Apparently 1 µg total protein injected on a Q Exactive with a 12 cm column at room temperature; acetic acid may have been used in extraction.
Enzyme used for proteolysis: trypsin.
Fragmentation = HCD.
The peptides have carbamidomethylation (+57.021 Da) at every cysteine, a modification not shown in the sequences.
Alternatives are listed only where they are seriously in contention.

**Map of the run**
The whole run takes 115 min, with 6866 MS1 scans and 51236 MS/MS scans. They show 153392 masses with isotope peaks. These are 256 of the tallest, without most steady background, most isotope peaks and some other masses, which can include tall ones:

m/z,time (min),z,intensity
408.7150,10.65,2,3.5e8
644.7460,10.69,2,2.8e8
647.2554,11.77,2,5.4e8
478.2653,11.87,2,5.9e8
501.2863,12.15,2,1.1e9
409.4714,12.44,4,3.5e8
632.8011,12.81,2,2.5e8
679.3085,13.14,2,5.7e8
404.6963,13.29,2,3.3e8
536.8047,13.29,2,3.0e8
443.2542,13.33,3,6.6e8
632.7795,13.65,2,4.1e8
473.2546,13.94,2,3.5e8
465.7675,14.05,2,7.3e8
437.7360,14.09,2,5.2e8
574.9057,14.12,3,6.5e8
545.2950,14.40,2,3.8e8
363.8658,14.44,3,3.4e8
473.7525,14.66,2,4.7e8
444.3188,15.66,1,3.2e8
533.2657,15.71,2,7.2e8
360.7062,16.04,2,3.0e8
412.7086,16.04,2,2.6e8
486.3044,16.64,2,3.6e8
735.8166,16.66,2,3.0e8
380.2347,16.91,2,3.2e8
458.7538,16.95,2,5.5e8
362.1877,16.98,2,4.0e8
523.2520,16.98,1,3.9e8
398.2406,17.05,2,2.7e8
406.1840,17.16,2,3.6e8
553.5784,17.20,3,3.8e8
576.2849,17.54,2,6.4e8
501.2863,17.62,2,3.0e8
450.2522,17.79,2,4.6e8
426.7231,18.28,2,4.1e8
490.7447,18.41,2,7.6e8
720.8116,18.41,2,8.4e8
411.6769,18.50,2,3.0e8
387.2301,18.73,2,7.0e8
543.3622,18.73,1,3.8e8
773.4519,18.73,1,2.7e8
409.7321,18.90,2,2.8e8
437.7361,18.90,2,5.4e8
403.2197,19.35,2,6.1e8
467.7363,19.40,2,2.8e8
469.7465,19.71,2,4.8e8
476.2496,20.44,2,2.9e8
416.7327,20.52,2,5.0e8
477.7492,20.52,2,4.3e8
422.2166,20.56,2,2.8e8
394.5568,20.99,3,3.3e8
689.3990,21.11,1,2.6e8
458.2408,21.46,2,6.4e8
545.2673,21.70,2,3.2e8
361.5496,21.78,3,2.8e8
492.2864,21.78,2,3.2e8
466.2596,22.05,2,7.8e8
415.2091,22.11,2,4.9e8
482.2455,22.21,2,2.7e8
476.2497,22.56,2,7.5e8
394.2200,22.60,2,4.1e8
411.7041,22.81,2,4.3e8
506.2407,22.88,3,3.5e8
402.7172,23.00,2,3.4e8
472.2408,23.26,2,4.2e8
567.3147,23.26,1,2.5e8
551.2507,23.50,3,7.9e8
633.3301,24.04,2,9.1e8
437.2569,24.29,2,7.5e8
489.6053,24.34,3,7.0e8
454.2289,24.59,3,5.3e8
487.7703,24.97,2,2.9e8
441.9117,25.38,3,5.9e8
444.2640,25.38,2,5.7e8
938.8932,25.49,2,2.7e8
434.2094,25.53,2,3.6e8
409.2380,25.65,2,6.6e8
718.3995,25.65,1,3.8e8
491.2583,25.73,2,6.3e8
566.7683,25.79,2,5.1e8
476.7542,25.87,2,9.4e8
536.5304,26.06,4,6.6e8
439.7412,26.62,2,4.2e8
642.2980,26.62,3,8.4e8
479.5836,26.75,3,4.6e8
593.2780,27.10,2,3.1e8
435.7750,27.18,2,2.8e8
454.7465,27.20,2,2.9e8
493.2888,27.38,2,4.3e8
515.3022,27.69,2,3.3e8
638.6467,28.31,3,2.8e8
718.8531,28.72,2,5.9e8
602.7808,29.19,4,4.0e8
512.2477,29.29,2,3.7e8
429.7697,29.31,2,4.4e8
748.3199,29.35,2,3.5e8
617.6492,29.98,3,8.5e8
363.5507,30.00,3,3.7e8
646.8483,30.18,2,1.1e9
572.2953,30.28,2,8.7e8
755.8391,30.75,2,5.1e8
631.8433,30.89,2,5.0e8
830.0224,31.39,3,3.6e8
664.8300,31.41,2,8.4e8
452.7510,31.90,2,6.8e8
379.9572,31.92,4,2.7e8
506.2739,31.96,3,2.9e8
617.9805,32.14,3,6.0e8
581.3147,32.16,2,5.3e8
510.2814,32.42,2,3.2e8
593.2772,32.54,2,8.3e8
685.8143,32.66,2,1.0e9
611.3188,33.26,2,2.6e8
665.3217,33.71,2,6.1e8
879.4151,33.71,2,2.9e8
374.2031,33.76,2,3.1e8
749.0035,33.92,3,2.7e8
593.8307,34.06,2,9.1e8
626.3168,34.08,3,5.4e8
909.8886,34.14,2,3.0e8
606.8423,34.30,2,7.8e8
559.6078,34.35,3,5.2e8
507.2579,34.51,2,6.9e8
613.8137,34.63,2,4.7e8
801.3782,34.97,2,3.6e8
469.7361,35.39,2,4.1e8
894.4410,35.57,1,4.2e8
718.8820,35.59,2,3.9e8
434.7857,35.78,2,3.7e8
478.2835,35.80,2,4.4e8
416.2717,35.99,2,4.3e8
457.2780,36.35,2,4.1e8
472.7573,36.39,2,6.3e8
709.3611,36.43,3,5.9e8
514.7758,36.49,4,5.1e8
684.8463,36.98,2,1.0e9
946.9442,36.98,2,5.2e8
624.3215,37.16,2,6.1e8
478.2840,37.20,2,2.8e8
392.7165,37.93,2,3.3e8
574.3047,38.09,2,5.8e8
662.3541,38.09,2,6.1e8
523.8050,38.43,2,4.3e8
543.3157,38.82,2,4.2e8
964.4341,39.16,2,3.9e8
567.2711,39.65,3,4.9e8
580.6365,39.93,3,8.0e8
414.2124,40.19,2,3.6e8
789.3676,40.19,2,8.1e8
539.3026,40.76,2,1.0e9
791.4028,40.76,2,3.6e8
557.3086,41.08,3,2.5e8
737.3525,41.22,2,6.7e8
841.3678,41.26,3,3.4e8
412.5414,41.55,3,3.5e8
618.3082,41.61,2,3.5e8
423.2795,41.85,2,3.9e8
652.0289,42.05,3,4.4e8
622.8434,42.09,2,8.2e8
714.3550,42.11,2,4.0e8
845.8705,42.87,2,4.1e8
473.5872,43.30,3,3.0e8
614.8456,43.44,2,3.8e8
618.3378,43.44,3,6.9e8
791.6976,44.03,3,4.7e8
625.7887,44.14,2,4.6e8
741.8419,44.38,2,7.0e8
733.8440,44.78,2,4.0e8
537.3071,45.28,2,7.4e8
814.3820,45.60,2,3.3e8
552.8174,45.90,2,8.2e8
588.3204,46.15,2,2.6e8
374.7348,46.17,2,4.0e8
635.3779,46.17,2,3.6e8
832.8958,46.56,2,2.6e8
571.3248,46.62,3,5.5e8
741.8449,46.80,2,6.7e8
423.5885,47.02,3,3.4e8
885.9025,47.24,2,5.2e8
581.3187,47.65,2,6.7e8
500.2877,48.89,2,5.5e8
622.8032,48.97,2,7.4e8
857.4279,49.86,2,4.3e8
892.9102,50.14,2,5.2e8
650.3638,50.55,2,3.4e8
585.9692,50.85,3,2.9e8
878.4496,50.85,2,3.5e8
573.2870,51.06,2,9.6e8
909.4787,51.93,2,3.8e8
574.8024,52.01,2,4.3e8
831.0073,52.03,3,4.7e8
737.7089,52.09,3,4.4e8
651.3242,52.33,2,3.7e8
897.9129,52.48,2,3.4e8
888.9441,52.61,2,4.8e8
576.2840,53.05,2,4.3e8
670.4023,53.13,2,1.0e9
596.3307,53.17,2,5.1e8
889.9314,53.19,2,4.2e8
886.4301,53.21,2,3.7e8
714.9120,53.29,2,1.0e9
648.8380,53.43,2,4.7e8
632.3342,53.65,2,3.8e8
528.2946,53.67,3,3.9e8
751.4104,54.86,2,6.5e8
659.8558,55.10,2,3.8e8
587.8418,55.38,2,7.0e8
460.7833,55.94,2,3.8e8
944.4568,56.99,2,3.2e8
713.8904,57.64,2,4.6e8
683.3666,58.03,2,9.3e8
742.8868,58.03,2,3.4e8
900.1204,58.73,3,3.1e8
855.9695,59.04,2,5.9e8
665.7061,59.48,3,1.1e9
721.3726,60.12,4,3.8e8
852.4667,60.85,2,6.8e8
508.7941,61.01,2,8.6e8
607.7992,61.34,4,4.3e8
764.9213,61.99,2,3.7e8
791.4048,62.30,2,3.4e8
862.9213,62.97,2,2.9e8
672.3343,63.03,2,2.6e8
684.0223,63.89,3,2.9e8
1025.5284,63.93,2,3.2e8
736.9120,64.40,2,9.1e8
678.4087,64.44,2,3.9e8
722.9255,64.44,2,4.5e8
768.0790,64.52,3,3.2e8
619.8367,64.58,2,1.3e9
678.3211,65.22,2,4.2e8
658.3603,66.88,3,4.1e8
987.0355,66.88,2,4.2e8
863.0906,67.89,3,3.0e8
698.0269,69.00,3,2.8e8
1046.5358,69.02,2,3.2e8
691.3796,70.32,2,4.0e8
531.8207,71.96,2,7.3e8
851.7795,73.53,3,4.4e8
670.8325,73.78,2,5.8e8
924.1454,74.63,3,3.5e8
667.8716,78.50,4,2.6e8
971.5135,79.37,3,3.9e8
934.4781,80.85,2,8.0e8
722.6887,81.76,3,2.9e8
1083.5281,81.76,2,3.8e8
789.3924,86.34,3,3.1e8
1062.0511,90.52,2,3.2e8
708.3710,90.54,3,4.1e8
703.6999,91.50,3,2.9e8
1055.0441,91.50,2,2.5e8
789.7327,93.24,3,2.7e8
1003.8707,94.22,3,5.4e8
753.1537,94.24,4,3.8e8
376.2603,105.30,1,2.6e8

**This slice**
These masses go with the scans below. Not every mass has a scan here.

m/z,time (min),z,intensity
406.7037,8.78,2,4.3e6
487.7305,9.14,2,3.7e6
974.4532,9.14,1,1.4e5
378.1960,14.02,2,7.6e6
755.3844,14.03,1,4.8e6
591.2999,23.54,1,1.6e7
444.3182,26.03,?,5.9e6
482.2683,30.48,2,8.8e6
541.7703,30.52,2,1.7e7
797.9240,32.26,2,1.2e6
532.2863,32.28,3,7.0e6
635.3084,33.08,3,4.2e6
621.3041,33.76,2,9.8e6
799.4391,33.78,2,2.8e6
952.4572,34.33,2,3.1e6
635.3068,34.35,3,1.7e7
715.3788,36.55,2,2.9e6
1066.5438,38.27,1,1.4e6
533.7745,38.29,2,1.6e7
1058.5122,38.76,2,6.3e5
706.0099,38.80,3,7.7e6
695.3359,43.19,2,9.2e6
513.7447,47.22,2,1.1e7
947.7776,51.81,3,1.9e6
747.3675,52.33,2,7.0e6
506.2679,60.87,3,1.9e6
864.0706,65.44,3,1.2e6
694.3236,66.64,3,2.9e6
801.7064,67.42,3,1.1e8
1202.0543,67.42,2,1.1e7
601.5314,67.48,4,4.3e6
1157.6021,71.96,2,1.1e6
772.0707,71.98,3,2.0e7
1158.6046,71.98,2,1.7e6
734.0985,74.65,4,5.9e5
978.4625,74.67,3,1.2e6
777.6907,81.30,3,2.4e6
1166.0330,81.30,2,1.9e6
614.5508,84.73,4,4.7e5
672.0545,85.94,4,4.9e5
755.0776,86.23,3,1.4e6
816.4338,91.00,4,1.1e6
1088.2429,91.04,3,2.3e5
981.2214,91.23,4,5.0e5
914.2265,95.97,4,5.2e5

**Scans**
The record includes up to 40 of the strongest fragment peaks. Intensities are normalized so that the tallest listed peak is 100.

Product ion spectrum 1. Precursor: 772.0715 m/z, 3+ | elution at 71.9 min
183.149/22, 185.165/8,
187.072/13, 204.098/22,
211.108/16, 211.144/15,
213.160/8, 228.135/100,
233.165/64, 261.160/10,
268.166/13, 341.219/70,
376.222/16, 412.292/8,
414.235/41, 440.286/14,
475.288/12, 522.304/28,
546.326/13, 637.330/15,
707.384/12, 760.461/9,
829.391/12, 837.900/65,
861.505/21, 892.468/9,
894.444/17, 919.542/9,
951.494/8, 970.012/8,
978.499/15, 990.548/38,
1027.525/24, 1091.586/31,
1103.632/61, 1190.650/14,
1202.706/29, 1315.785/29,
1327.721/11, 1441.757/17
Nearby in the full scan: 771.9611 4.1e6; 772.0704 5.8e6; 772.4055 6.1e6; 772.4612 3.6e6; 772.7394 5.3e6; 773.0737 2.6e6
Peak annotations:
y_4	522.304
y_5	637.330
y_8	978.499
y_9	1091.586
y_10	1190.650
y_11	1327.721
y_12	1441.757
y_17++	970.012
y_18++	1027.525
b_2	261.160
a_2	233.165
Rank 1: FIDGVNNINHVLNNIDAIYR [0.90]
Probable second peptide in the scan: VQLVIETTLAVAGTK [z=2] - b_2 228.135, b_3 341.219, y_4 376.222, b_4 440.286, y_5 475.288, y_6 546.326, y_8 760.461, y_9 861.505, y_10 990.548, y_11 1103.632, y_12 1202.706, y_13 1315.785

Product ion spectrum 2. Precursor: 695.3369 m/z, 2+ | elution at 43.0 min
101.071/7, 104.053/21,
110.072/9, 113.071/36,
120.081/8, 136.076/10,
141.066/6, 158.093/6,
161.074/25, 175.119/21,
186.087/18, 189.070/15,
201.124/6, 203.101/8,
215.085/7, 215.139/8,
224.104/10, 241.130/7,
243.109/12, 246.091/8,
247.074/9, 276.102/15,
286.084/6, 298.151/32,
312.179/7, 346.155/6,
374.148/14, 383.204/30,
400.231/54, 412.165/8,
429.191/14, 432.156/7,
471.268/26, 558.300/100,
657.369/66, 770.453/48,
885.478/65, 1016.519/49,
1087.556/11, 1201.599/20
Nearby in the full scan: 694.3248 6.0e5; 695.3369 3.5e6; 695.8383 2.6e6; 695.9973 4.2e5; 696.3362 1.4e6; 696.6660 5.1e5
Peak annotations:
y_1	175.119
y_4	400.231
y_5	471.268
y_6	558.300
y_7	657.369
y_8	770.453
y_9	885.478
y_10	1016.519
y_11	1087.556
y_13	1201.599
b_2	189.070
b_3	246.091
b_5	374.148
y_1-NH3	158.093
y_4-NH3	383.204
a_2	161.074
a_5	346.155
internal GGA	186.087
internal MD	247.074
immonium M	104.053
Rank 1: GMGGAMDLVSAPGAR [0.99]

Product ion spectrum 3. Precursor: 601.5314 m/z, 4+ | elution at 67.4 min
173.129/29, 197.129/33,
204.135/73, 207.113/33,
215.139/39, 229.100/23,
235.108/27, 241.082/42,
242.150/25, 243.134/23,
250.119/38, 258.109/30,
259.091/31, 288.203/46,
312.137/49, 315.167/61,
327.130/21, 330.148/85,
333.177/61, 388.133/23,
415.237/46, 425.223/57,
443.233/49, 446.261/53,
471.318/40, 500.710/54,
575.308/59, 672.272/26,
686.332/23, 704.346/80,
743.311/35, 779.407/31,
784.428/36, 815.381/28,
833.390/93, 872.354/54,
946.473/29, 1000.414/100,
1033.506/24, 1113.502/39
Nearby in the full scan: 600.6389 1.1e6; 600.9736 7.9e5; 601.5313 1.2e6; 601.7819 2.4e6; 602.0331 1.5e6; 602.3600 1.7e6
Peak annotations:
y_2	204.135
y_3	333.177
y_4	446.261
y_5	575.308
y_6	704.346
y_7	833.390
y_8	946.473
y_9	1033.506
b_5	672.272
b_6	743.311
b_7	872.354
b_8	1000.414
b_8++	500.710
b_9	1113.502
y_3-H2O	315.167
y_6-H2O	686.332
y_7-H2O	815.381
a_2	250.119
internal LE-CO	215.139
internal EE-H2O	241.082
internal QL	242.150
internal LE	243.134
internal EQ	258.109
internal EE	259.091
internal EEE	388.133
Rank 1: NYQHEAEQLQESLEEEIEGK [0.99]

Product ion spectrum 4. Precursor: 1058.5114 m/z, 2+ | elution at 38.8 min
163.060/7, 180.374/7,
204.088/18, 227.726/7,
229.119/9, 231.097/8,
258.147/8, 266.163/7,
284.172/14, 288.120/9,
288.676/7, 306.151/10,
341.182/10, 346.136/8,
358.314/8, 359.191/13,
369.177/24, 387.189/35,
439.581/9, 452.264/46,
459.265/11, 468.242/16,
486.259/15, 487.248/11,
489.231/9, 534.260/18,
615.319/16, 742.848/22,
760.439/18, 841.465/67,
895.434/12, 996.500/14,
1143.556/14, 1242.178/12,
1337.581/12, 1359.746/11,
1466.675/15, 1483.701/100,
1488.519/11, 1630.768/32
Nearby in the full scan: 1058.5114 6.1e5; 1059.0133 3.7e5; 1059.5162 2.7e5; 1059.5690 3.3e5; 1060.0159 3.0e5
Peak annotations:
y_2	284.172
y_4	452.264
y_9	895.434
y_10	996.500
y_11	1143.556
y_14	1483.701
y_15	1630.768
b_3	258.147
b_4	387.189
b_5	486.259
y_2-H2O	266.163
y_14-NH3	1466.675
b_4-H2O	369.177
b_5-H2O	468.242
b_6-H2O	615.319
a_4	359.191
internal EV	229.119
internal TE	231.097
internal GTE	288.120
Rank 1: VGTEVFPNEFTSGNGQPAHK [0.90]

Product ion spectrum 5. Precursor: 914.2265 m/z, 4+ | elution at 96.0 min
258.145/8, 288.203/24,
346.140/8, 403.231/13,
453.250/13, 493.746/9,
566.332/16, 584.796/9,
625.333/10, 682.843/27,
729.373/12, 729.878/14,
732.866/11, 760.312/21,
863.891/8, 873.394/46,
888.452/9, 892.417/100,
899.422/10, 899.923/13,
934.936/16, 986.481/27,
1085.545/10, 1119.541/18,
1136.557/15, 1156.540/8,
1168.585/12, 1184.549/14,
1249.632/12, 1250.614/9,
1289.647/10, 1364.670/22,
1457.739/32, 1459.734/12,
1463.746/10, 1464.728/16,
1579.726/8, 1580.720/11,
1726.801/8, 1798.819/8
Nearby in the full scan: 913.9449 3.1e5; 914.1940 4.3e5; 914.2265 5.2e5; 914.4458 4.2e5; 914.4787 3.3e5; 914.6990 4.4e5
Peak annotations:
y_2	288.203
y_3	403.231
y_7	892.417
y_9	1119.541
y_11	1289.647
y_13	1457.739
y_13++	729.373
b_10	1136.557
b_11	1249.632
b_11++	625.333
b_12	1364.670
b_12++	682.843
b_13	1463.746
b_3-H2O	346.140
internal SGI	258.145
internal PAGINI	566.332
y_13++ iso1	729.878
Rank 1: DTFLKPDFTALDVIAFGSSGIPAGINIPNYDDIR picked at isotope +1 [0.90]

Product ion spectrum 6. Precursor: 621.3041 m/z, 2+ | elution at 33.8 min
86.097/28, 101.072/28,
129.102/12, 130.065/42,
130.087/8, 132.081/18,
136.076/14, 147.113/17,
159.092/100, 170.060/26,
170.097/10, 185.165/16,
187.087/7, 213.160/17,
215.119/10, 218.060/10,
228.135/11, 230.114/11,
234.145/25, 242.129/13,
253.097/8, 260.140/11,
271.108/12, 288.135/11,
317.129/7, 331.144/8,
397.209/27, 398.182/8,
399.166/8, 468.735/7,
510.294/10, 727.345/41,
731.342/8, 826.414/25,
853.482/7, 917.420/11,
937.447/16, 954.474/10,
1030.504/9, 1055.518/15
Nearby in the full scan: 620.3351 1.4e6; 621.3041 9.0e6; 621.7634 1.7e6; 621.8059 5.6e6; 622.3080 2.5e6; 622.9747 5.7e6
Peak annotations:
y_1	147.113
y_2	234.145
y_3	397.209
y_4	510.294
y_6	727.345
y_7	826.414
y_8	954.474
y_9	1055.518
b_2	288.135
y_1-H2O	129.102
y_1-NH3	130.087
y_8-NH3	937.447
y_8-H2O++	468.735
b_3-H2O	398.182
b_3-NH3	399.166
a_2	260.140
internal GC	218.060
internal QV	228.135
internal TQ	230.114
internal VGC	317.129
internal GCI	331.144
immonium L/I	86.097
immonium Q	101.072
immonium Y	136.076
immonium W	159.092
Rank 1: WTQVGCIYSK [0.99]

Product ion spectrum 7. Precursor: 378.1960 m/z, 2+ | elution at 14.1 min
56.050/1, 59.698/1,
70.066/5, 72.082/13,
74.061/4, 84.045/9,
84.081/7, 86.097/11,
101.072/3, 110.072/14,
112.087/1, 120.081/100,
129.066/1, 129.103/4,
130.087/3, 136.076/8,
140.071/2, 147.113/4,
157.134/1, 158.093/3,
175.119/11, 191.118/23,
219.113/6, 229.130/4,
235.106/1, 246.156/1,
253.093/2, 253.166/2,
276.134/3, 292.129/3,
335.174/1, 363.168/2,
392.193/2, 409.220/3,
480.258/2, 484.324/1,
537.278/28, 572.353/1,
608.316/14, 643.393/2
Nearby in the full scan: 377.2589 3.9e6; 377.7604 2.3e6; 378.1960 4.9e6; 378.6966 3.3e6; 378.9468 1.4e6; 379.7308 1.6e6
Peak annotations:
y_1	175.119
y_2	246.156
y_3	409.220
y_4	480.258
y_5	537.278
y_6	608.316
b_2	219.113
b_3	276.134
y_1-NH3	158.093
y_2-NH3	229.130
y_3-NH3	392.193
a_2	191.118
internal AG-CO	101.072
internal AG	129.066
internal AY	235.106
internal GAY	292.129
internal AGAY	363.168
immonium R-NH3	112.087
immonium F	120.081
immonium Y	136.076
Rank 1: FAGAYAR [0.99]

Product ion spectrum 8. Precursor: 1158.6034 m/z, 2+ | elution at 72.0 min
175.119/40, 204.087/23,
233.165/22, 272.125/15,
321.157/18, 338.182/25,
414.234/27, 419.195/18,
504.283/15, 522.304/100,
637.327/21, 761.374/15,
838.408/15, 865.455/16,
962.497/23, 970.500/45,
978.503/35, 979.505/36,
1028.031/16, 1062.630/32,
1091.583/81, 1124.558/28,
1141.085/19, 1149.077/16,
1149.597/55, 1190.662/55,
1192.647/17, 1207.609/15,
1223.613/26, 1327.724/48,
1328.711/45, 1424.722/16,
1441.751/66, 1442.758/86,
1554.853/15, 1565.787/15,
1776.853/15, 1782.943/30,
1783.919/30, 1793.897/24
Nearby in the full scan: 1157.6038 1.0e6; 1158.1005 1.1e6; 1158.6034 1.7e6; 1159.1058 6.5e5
Peak annotations:
y_1	175.119
y_2	338.182
y_4	522.304
y_5	637.327
y_8	978.503
y_9	1091.583
y_10	1190.662
y_11	1327.724
y_12	1441.751
y_13	1554.853
y_15	1782.943
b_10	1124.558
b_11	1223.613
y_2-NH3	321.157
y_12-NH3	1424.722
a_2	233.165
prec-NH3++	1149.077
internal DGV	272.125
y_8 iso1	979.505
y_12 iso1	1442.758
Rank 1: FIDGVNNINHVLNNIDAIYR picked at isotope +2 [0.90]

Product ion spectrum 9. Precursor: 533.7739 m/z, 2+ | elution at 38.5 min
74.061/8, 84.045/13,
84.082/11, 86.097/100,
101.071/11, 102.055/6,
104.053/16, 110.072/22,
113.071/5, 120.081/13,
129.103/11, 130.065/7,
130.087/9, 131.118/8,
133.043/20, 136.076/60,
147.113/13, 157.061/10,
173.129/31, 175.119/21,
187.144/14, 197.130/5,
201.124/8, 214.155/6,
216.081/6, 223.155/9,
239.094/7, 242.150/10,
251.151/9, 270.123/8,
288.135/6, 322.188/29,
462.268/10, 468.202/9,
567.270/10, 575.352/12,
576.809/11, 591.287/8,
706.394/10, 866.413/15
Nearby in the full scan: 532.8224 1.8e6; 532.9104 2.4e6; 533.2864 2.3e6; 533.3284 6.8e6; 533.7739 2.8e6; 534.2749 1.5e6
Peak annotations:
y_1	175.119
y_4	462.268
y_5	575.352
y_6	706.394
b_2	201.124
a_2	173.129
immonium T	74.061
immonium L/I	86.097
immonium M	104.053
immonium C(cam)	133.043
Rank 1: SLCMLSVTR [0.99]

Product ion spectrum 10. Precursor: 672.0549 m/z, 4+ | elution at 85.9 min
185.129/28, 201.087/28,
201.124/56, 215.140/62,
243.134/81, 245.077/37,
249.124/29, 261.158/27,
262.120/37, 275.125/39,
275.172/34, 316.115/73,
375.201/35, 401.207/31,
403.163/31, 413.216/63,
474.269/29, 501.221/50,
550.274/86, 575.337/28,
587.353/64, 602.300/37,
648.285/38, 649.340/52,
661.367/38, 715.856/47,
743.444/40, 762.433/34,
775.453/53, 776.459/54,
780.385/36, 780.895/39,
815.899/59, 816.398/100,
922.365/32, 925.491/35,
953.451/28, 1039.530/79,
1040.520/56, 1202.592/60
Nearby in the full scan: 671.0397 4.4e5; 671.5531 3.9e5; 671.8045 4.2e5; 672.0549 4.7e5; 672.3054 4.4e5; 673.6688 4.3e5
Peak annotations:
y_3	413.216
y_4	550.274
y_5	649.340
y_6	762.433
y_7	925.491
y_8	1039.530
y_9	1202.592
y_11++	715.856
y_12++	780.385
y_13++	815.899
b_2	243.134
b_4	501.221
b_5	648.285
b_7	922.365
a_2	215.140
internal AE	201.087
internal ED	245.077
internal FN	262.120
internal HH	275.125
internal AED	316.115
y_13++ iso1	816.398
Rank 1: LEEEFNCMAEDIYNYLVHHEK picked at isotope +2 [0.99]

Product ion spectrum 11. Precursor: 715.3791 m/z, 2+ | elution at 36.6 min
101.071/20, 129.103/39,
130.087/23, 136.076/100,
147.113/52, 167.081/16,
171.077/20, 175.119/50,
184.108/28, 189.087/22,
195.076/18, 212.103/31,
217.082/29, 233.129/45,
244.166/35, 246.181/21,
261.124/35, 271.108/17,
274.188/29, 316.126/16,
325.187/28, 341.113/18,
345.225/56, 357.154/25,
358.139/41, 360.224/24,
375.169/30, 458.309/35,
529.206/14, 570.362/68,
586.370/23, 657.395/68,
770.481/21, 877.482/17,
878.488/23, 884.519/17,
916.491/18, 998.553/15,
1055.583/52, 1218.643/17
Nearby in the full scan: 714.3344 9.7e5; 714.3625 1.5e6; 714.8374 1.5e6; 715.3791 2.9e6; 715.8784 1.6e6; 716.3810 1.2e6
Peak annotations:
y_1	147.113
y_2	246.181
y_3	360.224
y_5	570.362
y_6	657.395
y_7	770.481
y_8	884.519
y_9	998.553
y_10	1055.583
y_11	1218.643
b_2	212.103
b_3	375.169
y_1-H2O	129.103
y_1-NH3	130.087
b_2-NH3	195.076
b_3-H2O	357.154
b_3-NH3	358.139
b_5-NH3	529.206
a_2	184.108
internal PY-CO	233.129
internal PY	261.124
internal PLN	325.187
immonium Y	136.076
Rank 1: NPYGNNISPLNVK [0.99]

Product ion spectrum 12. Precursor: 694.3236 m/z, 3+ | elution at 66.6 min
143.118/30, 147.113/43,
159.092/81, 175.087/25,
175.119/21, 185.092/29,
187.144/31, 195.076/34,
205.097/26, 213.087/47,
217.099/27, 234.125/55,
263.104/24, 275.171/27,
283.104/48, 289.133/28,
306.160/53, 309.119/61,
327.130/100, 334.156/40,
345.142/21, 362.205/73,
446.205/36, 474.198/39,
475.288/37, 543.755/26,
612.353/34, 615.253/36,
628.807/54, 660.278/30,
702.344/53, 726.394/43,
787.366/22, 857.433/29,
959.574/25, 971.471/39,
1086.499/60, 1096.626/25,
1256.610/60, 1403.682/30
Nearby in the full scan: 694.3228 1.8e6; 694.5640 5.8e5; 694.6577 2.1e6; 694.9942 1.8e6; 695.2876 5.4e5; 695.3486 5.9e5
Peak annotations:
y_1	147.113
y_3	275.171
y_4	362.205
y_5	475.288
y_6	612.353
y_7	726.394
y_8	857.433
y_9	971.471
y_10	1086.499
y_10++	543.755
y_12	1256.610
y_12++	628.807
y_13	1403.682
y_13++	702.344
b_3	345.142
b_2-H2O	213.087
b_3-H2O	327.130
b_4-H2O	474.198
b_5-H2O	660.278
internal FG	205.097
internal FW-CO	306.160
internal FW	334.156
immonium W	159.092
Rank 1: ETNFWFGLDNMNHLSGAK [0.99]

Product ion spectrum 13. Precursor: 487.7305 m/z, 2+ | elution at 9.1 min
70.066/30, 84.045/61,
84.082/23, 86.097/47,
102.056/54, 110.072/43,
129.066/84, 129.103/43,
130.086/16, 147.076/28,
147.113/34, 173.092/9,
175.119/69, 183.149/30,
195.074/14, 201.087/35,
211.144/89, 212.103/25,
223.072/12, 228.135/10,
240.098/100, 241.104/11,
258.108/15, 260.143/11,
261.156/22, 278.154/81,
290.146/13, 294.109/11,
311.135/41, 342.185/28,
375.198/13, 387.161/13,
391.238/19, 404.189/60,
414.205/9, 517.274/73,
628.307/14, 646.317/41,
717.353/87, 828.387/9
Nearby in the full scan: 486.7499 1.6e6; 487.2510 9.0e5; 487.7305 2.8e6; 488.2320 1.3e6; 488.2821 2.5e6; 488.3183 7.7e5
Peak annotations:
y_1	175.119
y_2	290.146
y_3	404.189
y_4	517.274
y_5	646.317
y_6	717.353
b_2	258.108
y_3-NH3	387.161
y_5-H2O	628.307
y_7-NH3	828.387
y_7-H2O++	414.205
b_2-H2O	240.098
b_3-H2O	311.135
a_1	102.056
internal AE-CO	173.092
internal AE	201.087
internal IN	228.135
immonium E-H2O	84.045
immonium L/I	86.097
Rank 1: EQAEINDR [0.99]

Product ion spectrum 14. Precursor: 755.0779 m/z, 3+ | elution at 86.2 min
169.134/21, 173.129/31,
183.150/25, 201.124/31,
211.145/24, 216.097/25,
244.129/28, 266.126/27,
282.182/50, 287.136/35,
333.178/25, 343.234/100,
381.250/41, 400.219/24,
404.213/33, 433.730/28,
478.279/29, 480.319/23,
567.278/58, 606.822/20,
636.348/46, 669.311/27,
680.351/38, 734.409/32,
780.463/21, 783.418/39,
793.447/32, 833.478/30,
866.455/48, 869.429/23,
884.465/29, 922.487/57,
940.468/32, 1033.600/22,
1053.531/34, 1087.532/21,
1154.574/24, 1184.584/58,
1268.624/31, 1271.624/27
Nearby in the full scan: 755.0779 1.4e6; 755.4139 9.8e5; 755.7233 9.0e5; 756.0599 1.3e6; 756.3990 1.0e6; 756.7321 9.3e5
Peak annotations:
y_5	669.311
y_7	869.429
y_8	940.468
y_9	1087.532
y_10	1184.584
y_11	1271.624
b_3	287.136
b_4	400.219
b_8	780.463
y_14-NH3++	783.418
internal PLA	282.182
internal PLAV	381.250
internal PLAVV	480.319
Rank 1: ASQIPLAVVISPFASLTEYEK [0.90]
Probable second peptide in the scan: HQLVSAFTLNTMELIYAGEK [z=3] - b_2 266.126, y_3 333.178, y_4 404.213, b_4 478.279, y_5 567.278, b_6 636.348, y_7 793.447, b_8 884.465, y_8 922.487, y_9 1053.531, y_10 1154.574, y_11 1268.624

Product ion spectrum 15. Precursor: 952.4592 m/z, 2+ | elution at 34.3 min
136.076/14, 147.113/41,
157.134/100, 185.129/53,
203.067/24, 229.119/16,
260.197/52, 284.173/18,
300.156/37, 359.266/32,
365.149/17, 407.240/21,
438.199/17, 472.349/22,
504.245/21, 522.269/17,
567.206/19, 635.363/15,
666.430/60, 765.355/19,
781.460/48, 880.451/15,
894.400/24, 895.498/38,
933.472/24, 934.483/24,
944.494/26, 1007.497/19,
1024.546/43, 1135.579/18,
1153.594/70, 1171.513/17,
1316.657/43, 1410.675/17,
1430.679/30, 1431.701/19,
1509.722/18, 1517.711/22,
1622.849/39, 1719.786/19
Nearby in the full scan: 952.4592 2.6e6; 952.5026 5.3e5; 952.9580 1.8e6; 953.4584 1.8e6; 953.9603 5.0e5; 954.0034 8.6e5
Peak annotations:
y_1	147.113
y_2	260.197
y_3	359.266
y_4	472.349
y_6	666.430
y_7	781.460
y_8	895.498
y_9	1024.546
y_10	1153.594
y_11	1316.657
y_12	1430.679
y_13	1517.711
y_15	1719.786
b_2	185.129
b_3	300.156
y_10-H2O	1135.579
a_2	157.134
internal DS	203.067
internal ID	229.119
internal SNY	365.149
internal GHLV	407.240
immonium Y	136.076
Rank 1: AIDSSNYEENN[Deamidated]GHLVIK [0.99]

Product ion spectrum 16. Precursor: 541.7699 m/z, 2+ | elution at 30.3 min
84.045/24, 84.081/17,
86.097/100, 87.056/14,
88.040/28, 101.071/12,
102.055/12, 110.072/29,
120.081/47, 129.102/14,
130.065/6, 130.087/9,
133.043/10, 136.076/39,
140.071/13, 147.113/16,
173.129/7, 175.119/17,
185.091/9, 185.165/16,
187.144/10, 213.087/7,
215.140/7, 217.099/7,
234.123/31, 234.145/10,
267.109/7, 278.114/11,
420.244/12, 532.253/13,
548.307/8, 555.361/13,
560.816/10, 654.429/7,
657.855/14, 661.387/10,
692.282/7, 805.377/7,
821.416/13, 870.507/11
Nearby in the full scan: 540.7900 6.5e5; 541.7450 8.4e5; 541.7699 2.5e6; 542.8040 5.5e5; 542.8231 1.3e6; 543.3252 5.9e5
Peak annotations:
y_1	147.113
y_2	234.145
y_4	420.244
y_5	548.307
y_6	661.387
y_7	821.416
y_1-H2O	129.102
y_1-NH3	130.087
a_1	87.056
a_2	234.123
immonium Q-NH3	84.045
immonium K-NH3	84.081
immonium L/I	86.097
immonium Q	101.071
immonium F	120.081
immonium C(cam)	133.043
Rank 1: NFCLQSVSK [0.99]

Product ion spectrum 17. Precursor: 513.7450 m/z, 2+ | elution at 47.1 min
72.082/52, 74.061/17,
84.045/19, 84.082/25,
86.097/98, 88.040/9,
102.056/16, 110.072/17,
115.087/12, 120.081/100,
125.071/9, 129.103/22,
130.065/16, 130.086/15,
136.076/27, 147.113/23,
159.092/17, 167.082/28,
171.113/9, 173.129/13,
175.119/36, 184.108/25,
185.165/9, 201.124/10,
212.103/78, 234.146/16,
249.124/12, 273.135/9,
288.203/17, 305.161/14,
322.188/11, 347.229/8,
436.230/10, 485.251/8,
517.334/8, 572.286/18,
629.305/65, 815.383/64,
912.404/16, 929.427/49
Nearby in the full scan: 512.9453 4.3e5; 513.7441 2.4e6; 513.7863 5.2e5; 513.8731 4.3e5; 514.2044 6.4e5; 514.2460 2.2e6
Peak annotations:
y_1	175.119
y_2	322.188
y_3	485.251
y_4	572.286
y_5	629.305
y_6	815.383
y_7	929.427
b_2	212.103
y_2-NH3	305.161
y_7-NH3	912.404
a_2	184.108
immonium F	120.081
immonium Y	136.076
immonium W	159.092
Rank 1: PNWGSYFR [0.99]

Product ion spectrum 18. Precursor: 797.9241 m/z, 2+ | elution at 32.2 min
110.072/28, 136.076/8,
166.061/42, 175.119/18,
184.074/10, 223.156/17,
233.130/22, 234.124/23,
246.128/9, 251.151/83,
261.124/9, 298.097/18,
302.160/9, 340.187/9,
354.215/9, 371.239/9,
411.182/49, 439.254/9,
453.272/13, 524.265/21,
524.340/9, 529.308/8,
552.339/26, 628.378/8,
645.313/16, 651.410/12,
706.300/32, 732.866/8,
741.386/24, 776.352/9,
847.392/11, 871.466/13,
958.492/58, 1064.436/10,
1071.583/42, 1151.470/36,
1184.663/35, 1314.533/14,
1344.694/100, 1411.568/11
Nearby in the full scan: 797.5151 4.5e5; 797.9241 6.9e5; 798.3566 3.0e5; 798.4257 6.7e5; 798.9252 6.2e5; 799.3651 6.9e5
Peak annotations:
y_1	175.119
y_3	371.239
y_5	529.308
y_6	628.378
y_8	871.466
y_9	958.492
y_10	1071.583
y_11	1184.663
y_12	1344.694
y_13++	741.386
b_2	251.151
b_3	411.182
b_4	524.265
y_3-NH3	354.215
y_13-NH3++	732.866
a_2	223.156
internal HC	298.097
immonium H	110.072
Rank 1: IHCLISNEVSAPVR [0.99]

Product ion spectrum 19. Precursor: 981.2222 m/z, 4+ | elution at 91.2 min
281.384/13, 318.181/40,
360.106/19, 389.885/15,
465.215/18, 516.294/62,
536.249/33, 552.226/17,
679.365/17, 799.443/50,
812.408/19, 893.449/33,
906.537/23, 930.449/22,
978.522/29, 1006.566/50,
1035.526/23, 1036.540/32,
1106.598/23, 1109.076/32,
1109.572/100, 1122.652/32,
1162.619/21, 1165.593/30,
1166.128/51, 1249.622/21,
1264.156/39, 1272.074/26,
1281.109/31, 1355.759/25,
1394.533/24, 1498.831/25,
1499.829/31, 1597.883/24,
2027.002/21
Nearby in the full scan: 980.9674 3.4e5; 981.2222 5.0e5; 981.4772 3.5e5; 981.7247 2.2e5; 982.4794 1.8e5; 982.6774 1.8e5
Peak annotations: no ion series assigned
Rank 1: not identified

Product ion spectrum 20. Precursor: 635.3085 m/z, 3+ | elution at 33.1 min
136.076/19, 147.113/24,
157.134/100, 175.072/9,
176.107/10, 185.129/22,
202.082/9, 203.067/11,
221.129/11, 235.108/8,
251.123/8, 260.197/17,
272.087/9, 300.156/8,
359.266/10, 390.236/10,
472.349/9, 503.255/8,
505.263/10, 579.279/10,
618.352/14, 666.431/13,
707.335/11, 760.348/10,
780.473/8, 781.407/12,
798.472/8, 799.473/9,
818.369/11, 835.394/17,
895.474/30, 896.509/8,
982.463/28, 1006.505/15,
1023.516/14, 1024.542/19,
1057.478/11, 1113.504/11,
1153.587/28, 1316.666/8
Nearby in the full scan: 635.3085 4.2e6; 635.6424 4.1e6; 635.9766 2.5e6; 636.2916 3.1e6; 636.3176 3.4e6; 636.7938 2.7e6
The same neutral mass as scan 15, at another charge. A modification may sit on another residue here, which would move the fragments between the two sites. The peaks in common include that scan's b_3, y_1, y_2, y_3, y_4, y_6, y_9 and y_10.
Peak annotations:
y_1	147.113
y_2	260.197
y_3	359.266
y_4	472.349
y_6	666.431
y_7	780.473
y_9	1024.542
y_10	1153.587
b_2	185.129
b_3	300.156
y_12-NH3++	707.335
a_2	157.134
internal SS	175.072
internal SN	202.082
internal DS	203.067
immonium Y	136.076
Rank 1: AIDSSNYEEN[Deamidated]NGHLVIK [0.70]; AIDSSNYEENN[Deamidated]GHLVIK [0.25]

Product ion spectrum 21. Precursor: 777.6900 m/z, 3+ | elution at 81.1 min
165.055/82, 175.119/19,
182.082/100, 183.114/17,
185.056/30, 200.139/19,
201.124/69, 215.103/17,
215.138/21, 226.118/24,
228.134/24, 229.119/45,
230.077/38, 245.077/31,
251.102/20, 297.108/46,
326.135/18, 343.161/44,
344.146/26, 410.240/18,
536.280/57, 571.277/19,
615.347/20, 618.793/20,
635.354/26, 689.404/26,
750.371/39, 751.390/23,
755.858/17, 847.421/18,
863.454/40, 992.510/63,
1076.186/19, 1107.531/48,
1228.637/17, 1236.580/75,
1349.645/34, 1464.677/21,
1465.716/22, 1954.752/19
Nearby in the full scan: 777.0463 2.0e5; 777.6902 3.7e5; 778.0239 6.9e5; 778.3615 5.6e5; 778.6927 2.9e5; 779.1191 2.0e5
Peak annotations:
y_1	182.082
y_2	297.108
b_2	215.103
b_5	536.280
b_6	635.354
b_7	750.371
b_8	863.454
b_9	992.510
b_10	1107.531
b_11	1236.580
b_11++	618.793
b_12	1349.645
b_13	1464.677
internal NI-CO	200.139
internal DL-CO	201.124
internal NI	228.134
internal DL	229.119
internal DN	230.077
internal ED	245.077
internal LDN	343.161
internal DLD	344.146
Rank 1: VDLAHVDLEDELDNIDLDDY [0.99]

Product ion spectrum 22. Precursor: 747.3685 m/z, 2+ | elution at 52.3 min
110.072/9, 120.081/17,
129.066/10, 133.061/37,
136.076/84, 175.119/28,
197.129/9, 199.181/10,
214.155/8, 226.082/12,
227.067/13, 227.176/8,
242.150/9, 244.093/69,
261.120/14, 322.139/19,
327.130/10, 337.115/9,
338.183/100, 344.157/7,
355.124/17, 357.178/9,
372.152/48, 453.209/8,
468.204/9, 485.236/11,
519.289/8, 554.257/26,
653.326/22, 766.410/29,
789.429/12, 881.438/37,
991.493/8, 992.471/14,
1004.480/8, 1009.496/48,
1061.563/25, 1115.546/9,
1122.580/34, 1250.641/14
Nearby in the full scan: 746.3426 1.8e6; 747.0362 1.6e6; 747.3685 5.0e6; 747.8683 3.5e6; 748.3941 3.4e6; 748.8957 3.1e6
Peak annotations:
y_1	175.119
y_2	338.183
y_3	453.209
y_4	554.257
y_5	653.326
y_6	766.410
y_7	881.438
y_8	1009.496
y_9	1122.580
y_10	1250.641
b_2	244.093
b_3	372.152
b_4	485.236
y_8-H2O	991.493
y_8-NH3	992.471
b_2-H2O	226.082
b_2-NH3	227.067
b_3-NH3	355.124
b_4-NH3	468.204
a_3	344.157
internal QL-CO	214.155
internal QL	242.150
internal LQD	357.178
immonium Y	136.076
Rank 1: DQQLQDLVTDYR [0.99]

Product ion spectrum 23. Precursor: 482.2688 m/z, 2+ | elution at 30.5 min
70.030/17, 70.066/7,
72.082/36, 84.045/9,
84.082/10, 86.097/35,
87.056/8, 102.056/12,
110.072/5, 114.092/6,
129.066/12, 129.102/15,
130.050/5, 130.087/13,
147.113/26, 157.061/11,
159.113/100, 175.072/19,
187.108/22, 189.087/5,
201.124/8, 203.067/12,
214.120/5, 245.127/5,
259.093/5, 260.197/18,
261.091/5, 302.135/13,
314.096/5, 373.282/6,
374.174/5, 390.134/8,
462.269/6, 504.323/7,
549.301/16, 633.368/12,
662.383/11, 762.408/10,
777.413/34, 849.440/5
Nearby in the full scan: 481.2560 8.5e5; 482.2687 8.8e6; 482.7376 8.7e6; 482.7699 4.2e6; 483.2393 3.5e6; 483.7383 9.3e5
Peak annotations:
y_1	147.113
y_7	777.413
b_2	187.108
y_1-H2O	129.102
y_1-NH3	130.087
a_2	159.113
internal VN	214.120
immonium V	72.082
immonium K-NH3	84.082
immonium N	87.056
Rank 1: SVGVNVFNK [0.55]; SLEMEILK picked at isotope +1 [0.15]

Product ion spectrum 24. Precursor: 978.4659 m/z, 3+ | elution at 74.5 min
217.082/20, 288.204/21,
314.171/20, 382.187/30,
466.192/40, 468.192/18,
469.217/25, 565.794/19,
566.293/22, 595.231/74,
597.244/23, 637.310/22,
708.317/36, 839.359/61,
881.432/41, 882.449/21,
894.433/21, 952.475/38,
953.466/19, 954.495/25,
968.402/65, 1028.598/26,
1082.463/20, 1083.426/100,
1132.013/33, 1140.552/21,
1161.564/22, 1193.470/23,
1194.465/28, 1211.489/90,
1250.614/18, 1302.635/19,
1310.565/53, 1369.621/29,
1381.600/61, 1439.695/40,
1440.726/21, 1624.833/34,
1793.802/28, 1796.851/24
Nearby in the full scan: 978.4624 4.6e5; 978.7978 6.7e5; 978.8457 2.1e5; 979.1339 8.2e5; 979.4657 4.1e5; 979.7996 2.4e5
Peak annotations:
y_3	466.192
y_4	595.231
y_5	708.317
y_6	839.359
y_7	968.402
y_8	1083.426
y_9	1211.489
y_10	1310.565
y_11	1381.600
y_15	1793.802
b_3	314.171
b_11	1140.552
b_14	1439.695
y_9-H2O	1193.470
y_9-NH3	1194.465
y_9-H2O++	597.244
b_22-NH3++	1161.564
internal DT	217.082
internal PFH	382.187
internal PFHS	469.217
internal PFHSPA	637.310
Rank 1: VVDTSGIPFHSPAMLAVQDEMIECMR [0.90]

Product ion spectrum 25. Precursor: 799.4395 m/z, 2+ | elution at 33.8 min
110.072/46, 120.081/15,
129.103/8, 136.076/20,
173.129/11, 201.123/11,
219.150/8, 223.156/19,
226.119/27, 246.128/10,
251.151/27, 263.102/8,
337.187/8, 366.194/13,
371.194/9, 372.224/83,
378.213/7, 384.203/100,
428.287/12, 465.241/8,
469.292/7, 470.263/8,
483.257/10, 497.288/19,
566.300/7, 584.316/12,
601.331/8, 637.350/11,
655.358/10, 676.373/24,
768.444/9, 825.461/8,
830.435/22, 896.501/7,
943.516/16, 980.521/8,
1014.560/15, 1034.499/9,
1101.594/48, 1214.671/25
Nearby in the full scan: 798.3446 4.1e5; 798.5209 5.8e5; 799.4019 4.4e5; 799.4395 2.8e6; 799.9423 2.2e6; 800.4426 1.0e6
Peak annotations:
y_3	372.224
y_5	601.331
y_8	830.435
y_9	943.516
y_10	1014.560
y_11	1101.594
y_12	1214.671
y_13++	676.373
b_3	384.203
b_4	497.288
b_5	584.316
b_6	655.358
b_7	768.444
b_8	825.461
b_9	896.501
y_1-H2O	129.103
y_4-NH3	483.257
b_3-H2O	366.194
b_6-H2O	637.350
a_2	219.150
a_4	469.292
internal LS-CO	173.129
internal LS	201.123
internal HL-CO	223.156
internal QP	226.119
internal HL	251.151
immonium H	110.072
immonium F	120.081
Rank 1: FVHLSALGATTQPQK [0.99]

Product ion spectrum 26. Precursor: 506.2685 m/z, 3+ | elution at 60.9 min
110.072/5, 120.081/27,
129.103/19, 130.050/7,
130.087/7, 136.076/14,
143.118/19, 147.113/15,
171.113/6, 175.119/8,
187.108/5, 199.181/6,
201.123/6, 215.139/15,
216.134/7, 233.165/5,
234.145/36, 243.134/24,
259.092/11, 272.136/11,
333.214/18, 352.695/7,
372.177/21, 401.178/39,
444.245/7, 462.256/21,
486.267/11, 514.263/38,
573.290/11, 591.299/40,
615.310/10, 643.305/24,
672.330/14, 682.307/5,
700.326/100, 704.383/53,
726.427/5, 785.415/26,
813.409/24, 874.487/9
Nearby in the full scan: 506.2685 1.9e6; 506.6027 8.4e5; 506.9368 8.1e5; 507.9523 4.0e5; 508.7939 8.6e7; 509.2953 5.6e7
Peak annotations:
y_1	147.113
y_2	234.145
y_3	333.214
y_4	462.256
y_5	591.299
y_6	704.383
y_6++	352.695
y_8	874.487
b_2	272.136
b_3	401.178
b_4	514.263
b_5	643.305
b_6	700.326
b_7	813.409
y_1-H2O	129.103
y_1-NH3	130.087
y_2-H2O	216.134
y_4-H2O	444.245
y_5-H2O	573.290
y_12-NH3++	672.330
a_4	486.267
a_5	615.310
a_7	785.415
internal GI-CO	143.118
internal GI	171.113
internal VS	187.108
internal EL-CO	215.139
internal EL	243.134
internal EE	259.092
internal ELE	372.177
Rank 1: RDELEGILEEVSK [0.99]

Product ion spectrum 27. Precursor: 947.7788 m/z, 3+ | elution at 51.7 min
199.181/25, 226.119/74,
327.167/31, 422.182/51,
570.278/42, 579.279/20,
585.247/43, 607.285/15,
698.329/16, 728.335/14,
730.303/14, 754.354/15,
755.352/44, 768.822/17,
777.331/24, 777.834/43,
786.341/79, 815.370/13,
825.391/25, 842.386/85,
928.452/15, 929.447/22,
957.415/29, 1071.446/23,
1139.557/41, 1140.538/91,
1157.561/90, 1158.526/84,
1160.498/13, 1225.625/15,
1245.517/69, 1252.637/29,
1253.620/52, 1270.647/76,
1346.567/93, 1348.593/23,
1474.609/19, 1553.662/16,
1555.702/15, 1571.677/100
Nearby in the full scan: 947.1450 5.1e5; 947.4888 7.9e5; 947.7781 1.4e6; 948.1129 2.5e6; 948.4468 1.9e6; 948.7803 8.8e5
Peak annotations:
y_3	422.182
y_4	585.247
y_5	698.329
y_6	755.352
y_7	842.386
y_8	957.415
y_9	1071.446
y_11	1245.517
y_12	1346.567
y_13	1474.609
y_14	1571.677
y_14++	786.341
b_9	929.447
b_11	1157.561
b_11++	579.279
b_12	1270.647
y_14-H2O	1553.662
y_14-H2O++	777.331
y_14-NH3++	777.834
b_6-NH3	607.285
b_7-NH3	754.354
b_8-NH3	825.391
b_11-H2O	1139.557
b_11-NH3	1140.538
b_11-H2O++	570.278
b_12-H2O	1252.637
b_12-NH3	1253.620
internal PQ	226.119
internal PQT	327.167
Rank 1: QTLSHGFASLDIPQTSSNDSGLYSCR [0.99]

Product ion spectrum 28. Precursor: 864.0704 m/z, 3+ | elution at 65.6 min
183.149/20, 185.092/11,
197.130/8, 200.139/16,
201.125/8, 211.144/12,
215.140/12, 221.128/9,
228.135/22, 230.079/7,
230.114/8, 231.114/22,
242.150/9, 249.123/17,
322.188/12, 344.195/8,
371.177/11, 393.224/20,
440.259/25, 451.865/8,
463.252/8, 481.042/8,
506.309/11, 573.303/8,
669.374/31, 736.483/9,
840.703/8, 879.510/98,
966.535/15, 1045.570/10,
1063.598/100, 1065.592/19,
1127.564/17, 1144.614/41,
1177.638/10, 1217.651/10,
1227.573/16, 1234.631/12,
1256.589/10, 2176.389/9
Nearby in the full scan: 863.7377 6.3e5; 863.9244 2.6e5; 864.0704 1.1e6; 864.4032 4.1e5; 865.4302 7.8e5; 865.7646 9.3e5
Peak annotations:
y_2	322.188
y_3	393.224
y_4	506.309
y_5	669.374
y_7	879.510
y_7++	440.259
y_8	966.535
y_9	1063.598
y_10	1177.638
b_2	249.123
b_4	463.252
b_2-H2O	231.114
b_3-H2O	344.195
b_5-H2O	573.303
a_2	221.128
internal PI-CO	183.149
internal PS	185.092
internal TL-H2O	197.130
internal PI	211.144
internal TL	215.140
internal DN	230.079
internal TQ	230.114
Rank 1: FTLTQCNTDNCGNPSPIYIAFR picked at isotope +1 [0.85]

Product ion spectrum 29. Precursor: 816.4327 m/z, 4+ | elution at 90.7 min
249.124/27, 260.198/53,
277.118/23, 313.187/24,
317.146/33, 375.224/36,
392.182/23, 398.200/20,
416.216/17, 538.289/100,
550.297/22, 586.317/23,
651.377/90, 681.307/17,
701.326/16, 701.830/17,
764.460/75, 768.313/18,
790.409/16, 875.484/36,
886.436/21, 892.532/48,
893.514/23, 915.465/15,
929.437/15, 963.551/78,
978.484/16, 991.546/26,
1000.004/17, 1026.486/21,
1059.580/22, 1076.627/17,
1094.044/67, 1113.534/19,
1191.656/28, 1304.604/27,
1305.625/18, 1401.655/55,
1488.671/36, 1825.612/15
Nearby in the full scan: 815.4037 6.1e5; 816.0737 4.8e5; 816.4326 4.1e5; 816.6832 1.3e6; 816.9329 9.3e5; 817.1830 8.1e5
Peak annotations:
y_2	260.198
y_3	375.224
y_4	538.289
y_5	651.377
y_6	764.460
y_8	963.551
y_9	1076.627
y_10	1191.656
b_4	317.146
b_5	416.216
b_7	586.317
b_16++	790.409
b_18++	915.465
b_21++	1094.044
y_7-NH3	875.484
b_5-H2O	398.200
b_12-H2O	1059.580
internal LAQ	313.187
internal DIY	392.182
Rank 1: STAGVGLISPPPHHDIYSIEDLAQLIYDLK [0.90]

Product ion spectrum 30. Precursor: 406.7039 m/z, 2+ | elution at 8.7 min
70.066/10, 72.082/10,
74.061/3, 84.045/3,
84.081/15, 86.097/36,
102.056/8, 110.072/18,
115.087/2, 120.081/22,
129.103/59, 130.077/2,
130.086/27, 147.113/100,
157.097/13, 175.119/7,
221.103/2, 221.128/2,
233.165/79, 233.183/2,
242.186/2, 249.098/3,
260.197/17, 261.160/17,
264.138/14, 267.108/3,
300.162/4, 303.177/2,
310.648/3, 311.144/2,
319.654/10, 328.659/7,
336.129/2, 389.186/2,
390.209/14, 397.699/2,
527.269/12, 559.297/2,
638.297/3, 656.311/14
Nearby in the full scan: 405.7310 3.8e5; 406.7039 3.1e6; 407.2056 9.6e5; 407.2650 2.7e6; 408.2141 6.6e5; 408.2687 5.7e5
Peak annotations:
y_1	175.119
y_2	303.177
y_3	390.209
y_4	527.269
y_4++	264.138
y_5	656.311
y_5++	328.659
b_2	157.097
a_2	129.103
prec-H2O++	397.699
immonium V	72.082
immonium E-H2O	84.045
immonium E	102.056
immonium H	110.072
Rank 1: GVEHSQR [0.99]

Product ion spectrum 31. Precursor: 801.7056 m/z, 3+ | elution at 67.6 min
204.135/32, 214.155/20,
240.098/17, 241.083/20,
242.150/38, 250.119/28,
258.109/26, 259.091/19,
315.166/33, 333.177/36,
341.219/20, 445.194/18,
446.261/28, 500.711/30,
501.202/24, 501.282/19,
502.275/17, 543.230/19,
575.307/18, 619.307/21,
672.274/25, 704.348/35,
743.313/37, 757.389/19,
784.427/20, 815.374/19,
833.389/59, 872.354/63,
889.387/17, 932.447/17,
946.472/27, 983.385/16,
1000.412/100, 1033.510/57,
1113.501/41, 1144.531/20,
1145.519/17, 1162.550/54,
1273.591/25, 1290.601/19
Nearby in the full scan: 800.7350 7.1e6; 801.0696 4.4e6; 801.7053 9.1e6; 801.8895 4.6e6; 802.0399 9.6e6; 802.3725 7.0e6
The same neutral mass as scan 3, at another charge and at about the same time. Shared peaks include scan 3's y_2, y_3, y_4, y_5, y_6, y_7, y_8 and y_9.
Peak annotations:
y_2	204.135
y_3	333.177
y_4	446.261
y_5	575.307
y_6	704.348
y_7	833.389
y_8	946.472
y_9	1033.510
y_10	1162.550
y_11	1290.601
b_4	543.230
b_5	672.274
b_6	743.313
b_7	872.354
b_8	1000.412
b_8++	500.711
b_9	1113.501
y_3-H2O	315.166
y_7-H2O	815.374
y_10-H2O	1144.531
y_10-NH3	1145.519
y_11-NH3	1273.591
b_8-NH3	983.385
a_2	250.119
internal EQ-H2O	240.098
internal EE-H2O	241.083
internal EQ	258.109
internal EE	259.091
Rank 1: NYQHEAEQLQESLEEEIEGK [0.99]
Probable second peptide in the scan: QLVVMGEMNYGENTIHININGQQSQEQK [z=4] - b_2 242.150, b_3 341.219, y_5 619.307, b_7 757.389, y_8 932.447

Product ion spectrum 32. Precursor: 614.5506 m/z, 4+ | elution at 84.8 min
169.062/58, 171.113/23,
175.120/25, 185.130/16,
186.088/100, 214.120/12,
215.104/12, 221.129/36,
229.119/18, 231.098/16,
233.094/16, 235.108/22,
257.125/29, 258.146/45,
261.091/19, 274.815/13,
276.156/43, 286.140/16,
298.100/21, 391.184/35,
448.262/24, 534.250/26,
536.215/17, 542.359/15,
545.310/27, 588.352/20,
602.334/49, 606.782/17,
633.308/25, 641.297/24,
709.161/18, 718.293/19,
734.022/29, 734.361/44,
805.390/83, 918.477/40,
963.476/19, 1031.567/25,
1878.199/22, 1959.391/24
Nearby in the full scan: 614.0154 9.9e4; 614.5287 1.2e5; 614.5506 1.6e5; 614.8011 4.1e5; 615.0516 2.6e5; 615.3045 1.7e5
Peak annotations:
y_2	276.156
y_3	391.184
y_5	633.308
y_6	734.361
y_7	805.390
y_8	918.477
y_9	1031.567
b_2	186.088
b_3	257.125
y_2-H2O	258.146
b_2-NH3	169.062
internal AV	171.113
internal IA	185.130
internal VD	215.104
internal ID	229.119
internal TE	231.098
internal AVD	286.140
internal CH	298.100
Rank 1: GQAVDFCHWVSHLIATEIDEK [0.90]

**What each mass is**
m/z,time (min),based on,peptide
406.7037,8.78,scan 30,GVEHSQR
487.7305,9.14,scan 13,EQAEINDR
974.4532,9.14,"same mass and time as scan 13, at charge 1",EQAEINDR
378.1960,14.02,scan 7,FAGAYAR
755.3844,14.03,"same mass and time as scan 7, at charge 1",FAGAYAR
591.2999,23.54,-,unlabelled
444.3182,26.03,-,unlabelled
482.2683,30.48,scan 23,SVGVNVFNK (uncertain)
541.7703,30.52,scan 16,NFCLQSVSK
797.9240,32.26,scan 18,IHCLISNEVSAPVR
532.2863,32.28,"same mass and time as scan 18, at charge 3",IHCLISNEVSAPVR
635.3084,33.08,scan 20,AIDSSNYEEN[Deamidated]NGHLVIK (site uncertain)
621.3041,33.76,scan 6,WTQVGCIYSK
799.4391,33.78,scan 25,FVHLSALGATTQPQK
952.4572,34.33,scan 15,AIDSSNYEENN[Deamidated]GHLVIK
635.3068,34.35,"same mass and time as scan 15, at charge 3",AIDSSNYEENN[Deamidated]GHLVIK
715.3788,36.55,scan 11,NPYGNNISPLNVK
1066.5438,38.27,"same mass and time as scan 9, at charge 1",SLCMLSVTR
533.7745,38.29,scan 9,SLCMLSVTR
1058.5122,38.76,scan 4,VGTEVFPNEFTSGNGQPAHK
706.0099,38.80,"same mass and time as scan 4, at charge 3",VGTEVFPNEFTSGNGQPAHK
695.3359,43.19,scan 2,GMGGAMDLVSAPGAR
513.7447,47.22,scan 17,PNWGSYFR
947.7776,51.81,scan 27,QTLSHGFASLDIPQTSSNDSGLYSCR
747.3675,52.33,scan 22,DQQLQDLVTDYR
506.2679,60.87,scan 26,RDELEGILEEVSK
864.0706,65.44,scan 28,FTLTQCNTDNCGNPSPIYIAFR picked at isotope +1
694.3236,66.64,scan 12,ETNFWFGLDNMNHLSGAK
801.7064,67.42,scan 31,NYQHEAEQLQESLEEEIEGK
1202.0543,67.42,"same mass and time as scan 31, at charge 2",NYQHEAEQLQESLEEEIEGK
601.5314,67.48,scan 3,NYQHEAEQLQESLEEEIEGK
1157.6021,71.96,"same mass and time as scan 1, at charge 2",FIDGVNNINHVLNNIDAIYR
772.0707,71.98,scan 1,FIDGVNNINHVLNNIDAIYR
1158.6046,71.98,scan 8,FIDGVNNINHVLNNIDAIYR picked at isotope +2
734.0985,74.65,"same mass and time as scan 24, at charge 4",VVDTSGIPFHSPAMLAVQDEMIECMR
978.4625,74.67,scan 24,VVDTSGIPFHSPAMLAVQDEMIECMR
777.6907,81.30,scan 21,VDLAHVDLEDELDNIDLDDY
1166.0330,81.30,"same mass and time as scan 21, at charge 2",VDLAHVDLEDELDNIDLDDY
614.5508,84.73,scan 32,GQAVDFCHWVSHLIATEIDEK
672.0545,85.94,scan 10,LEEEFNCMAEDIYNYLVHHEK picked at isotope +2
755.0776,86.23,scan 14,ASQIPLAVVISPFASLTEYEK
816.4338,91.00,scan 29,STAGVGLISPPPHHDIYSIEDLAQLIYDLK
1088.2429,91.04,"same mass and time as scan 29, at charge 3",STAGVGLISPPPHHDIYSIEDLAQLIYDLK
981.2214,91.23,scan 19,unlabelled
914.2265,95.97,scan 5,DTFLKPDFTALDVIAFGSSGIPAGINIPNYDDIR picked at isotope +1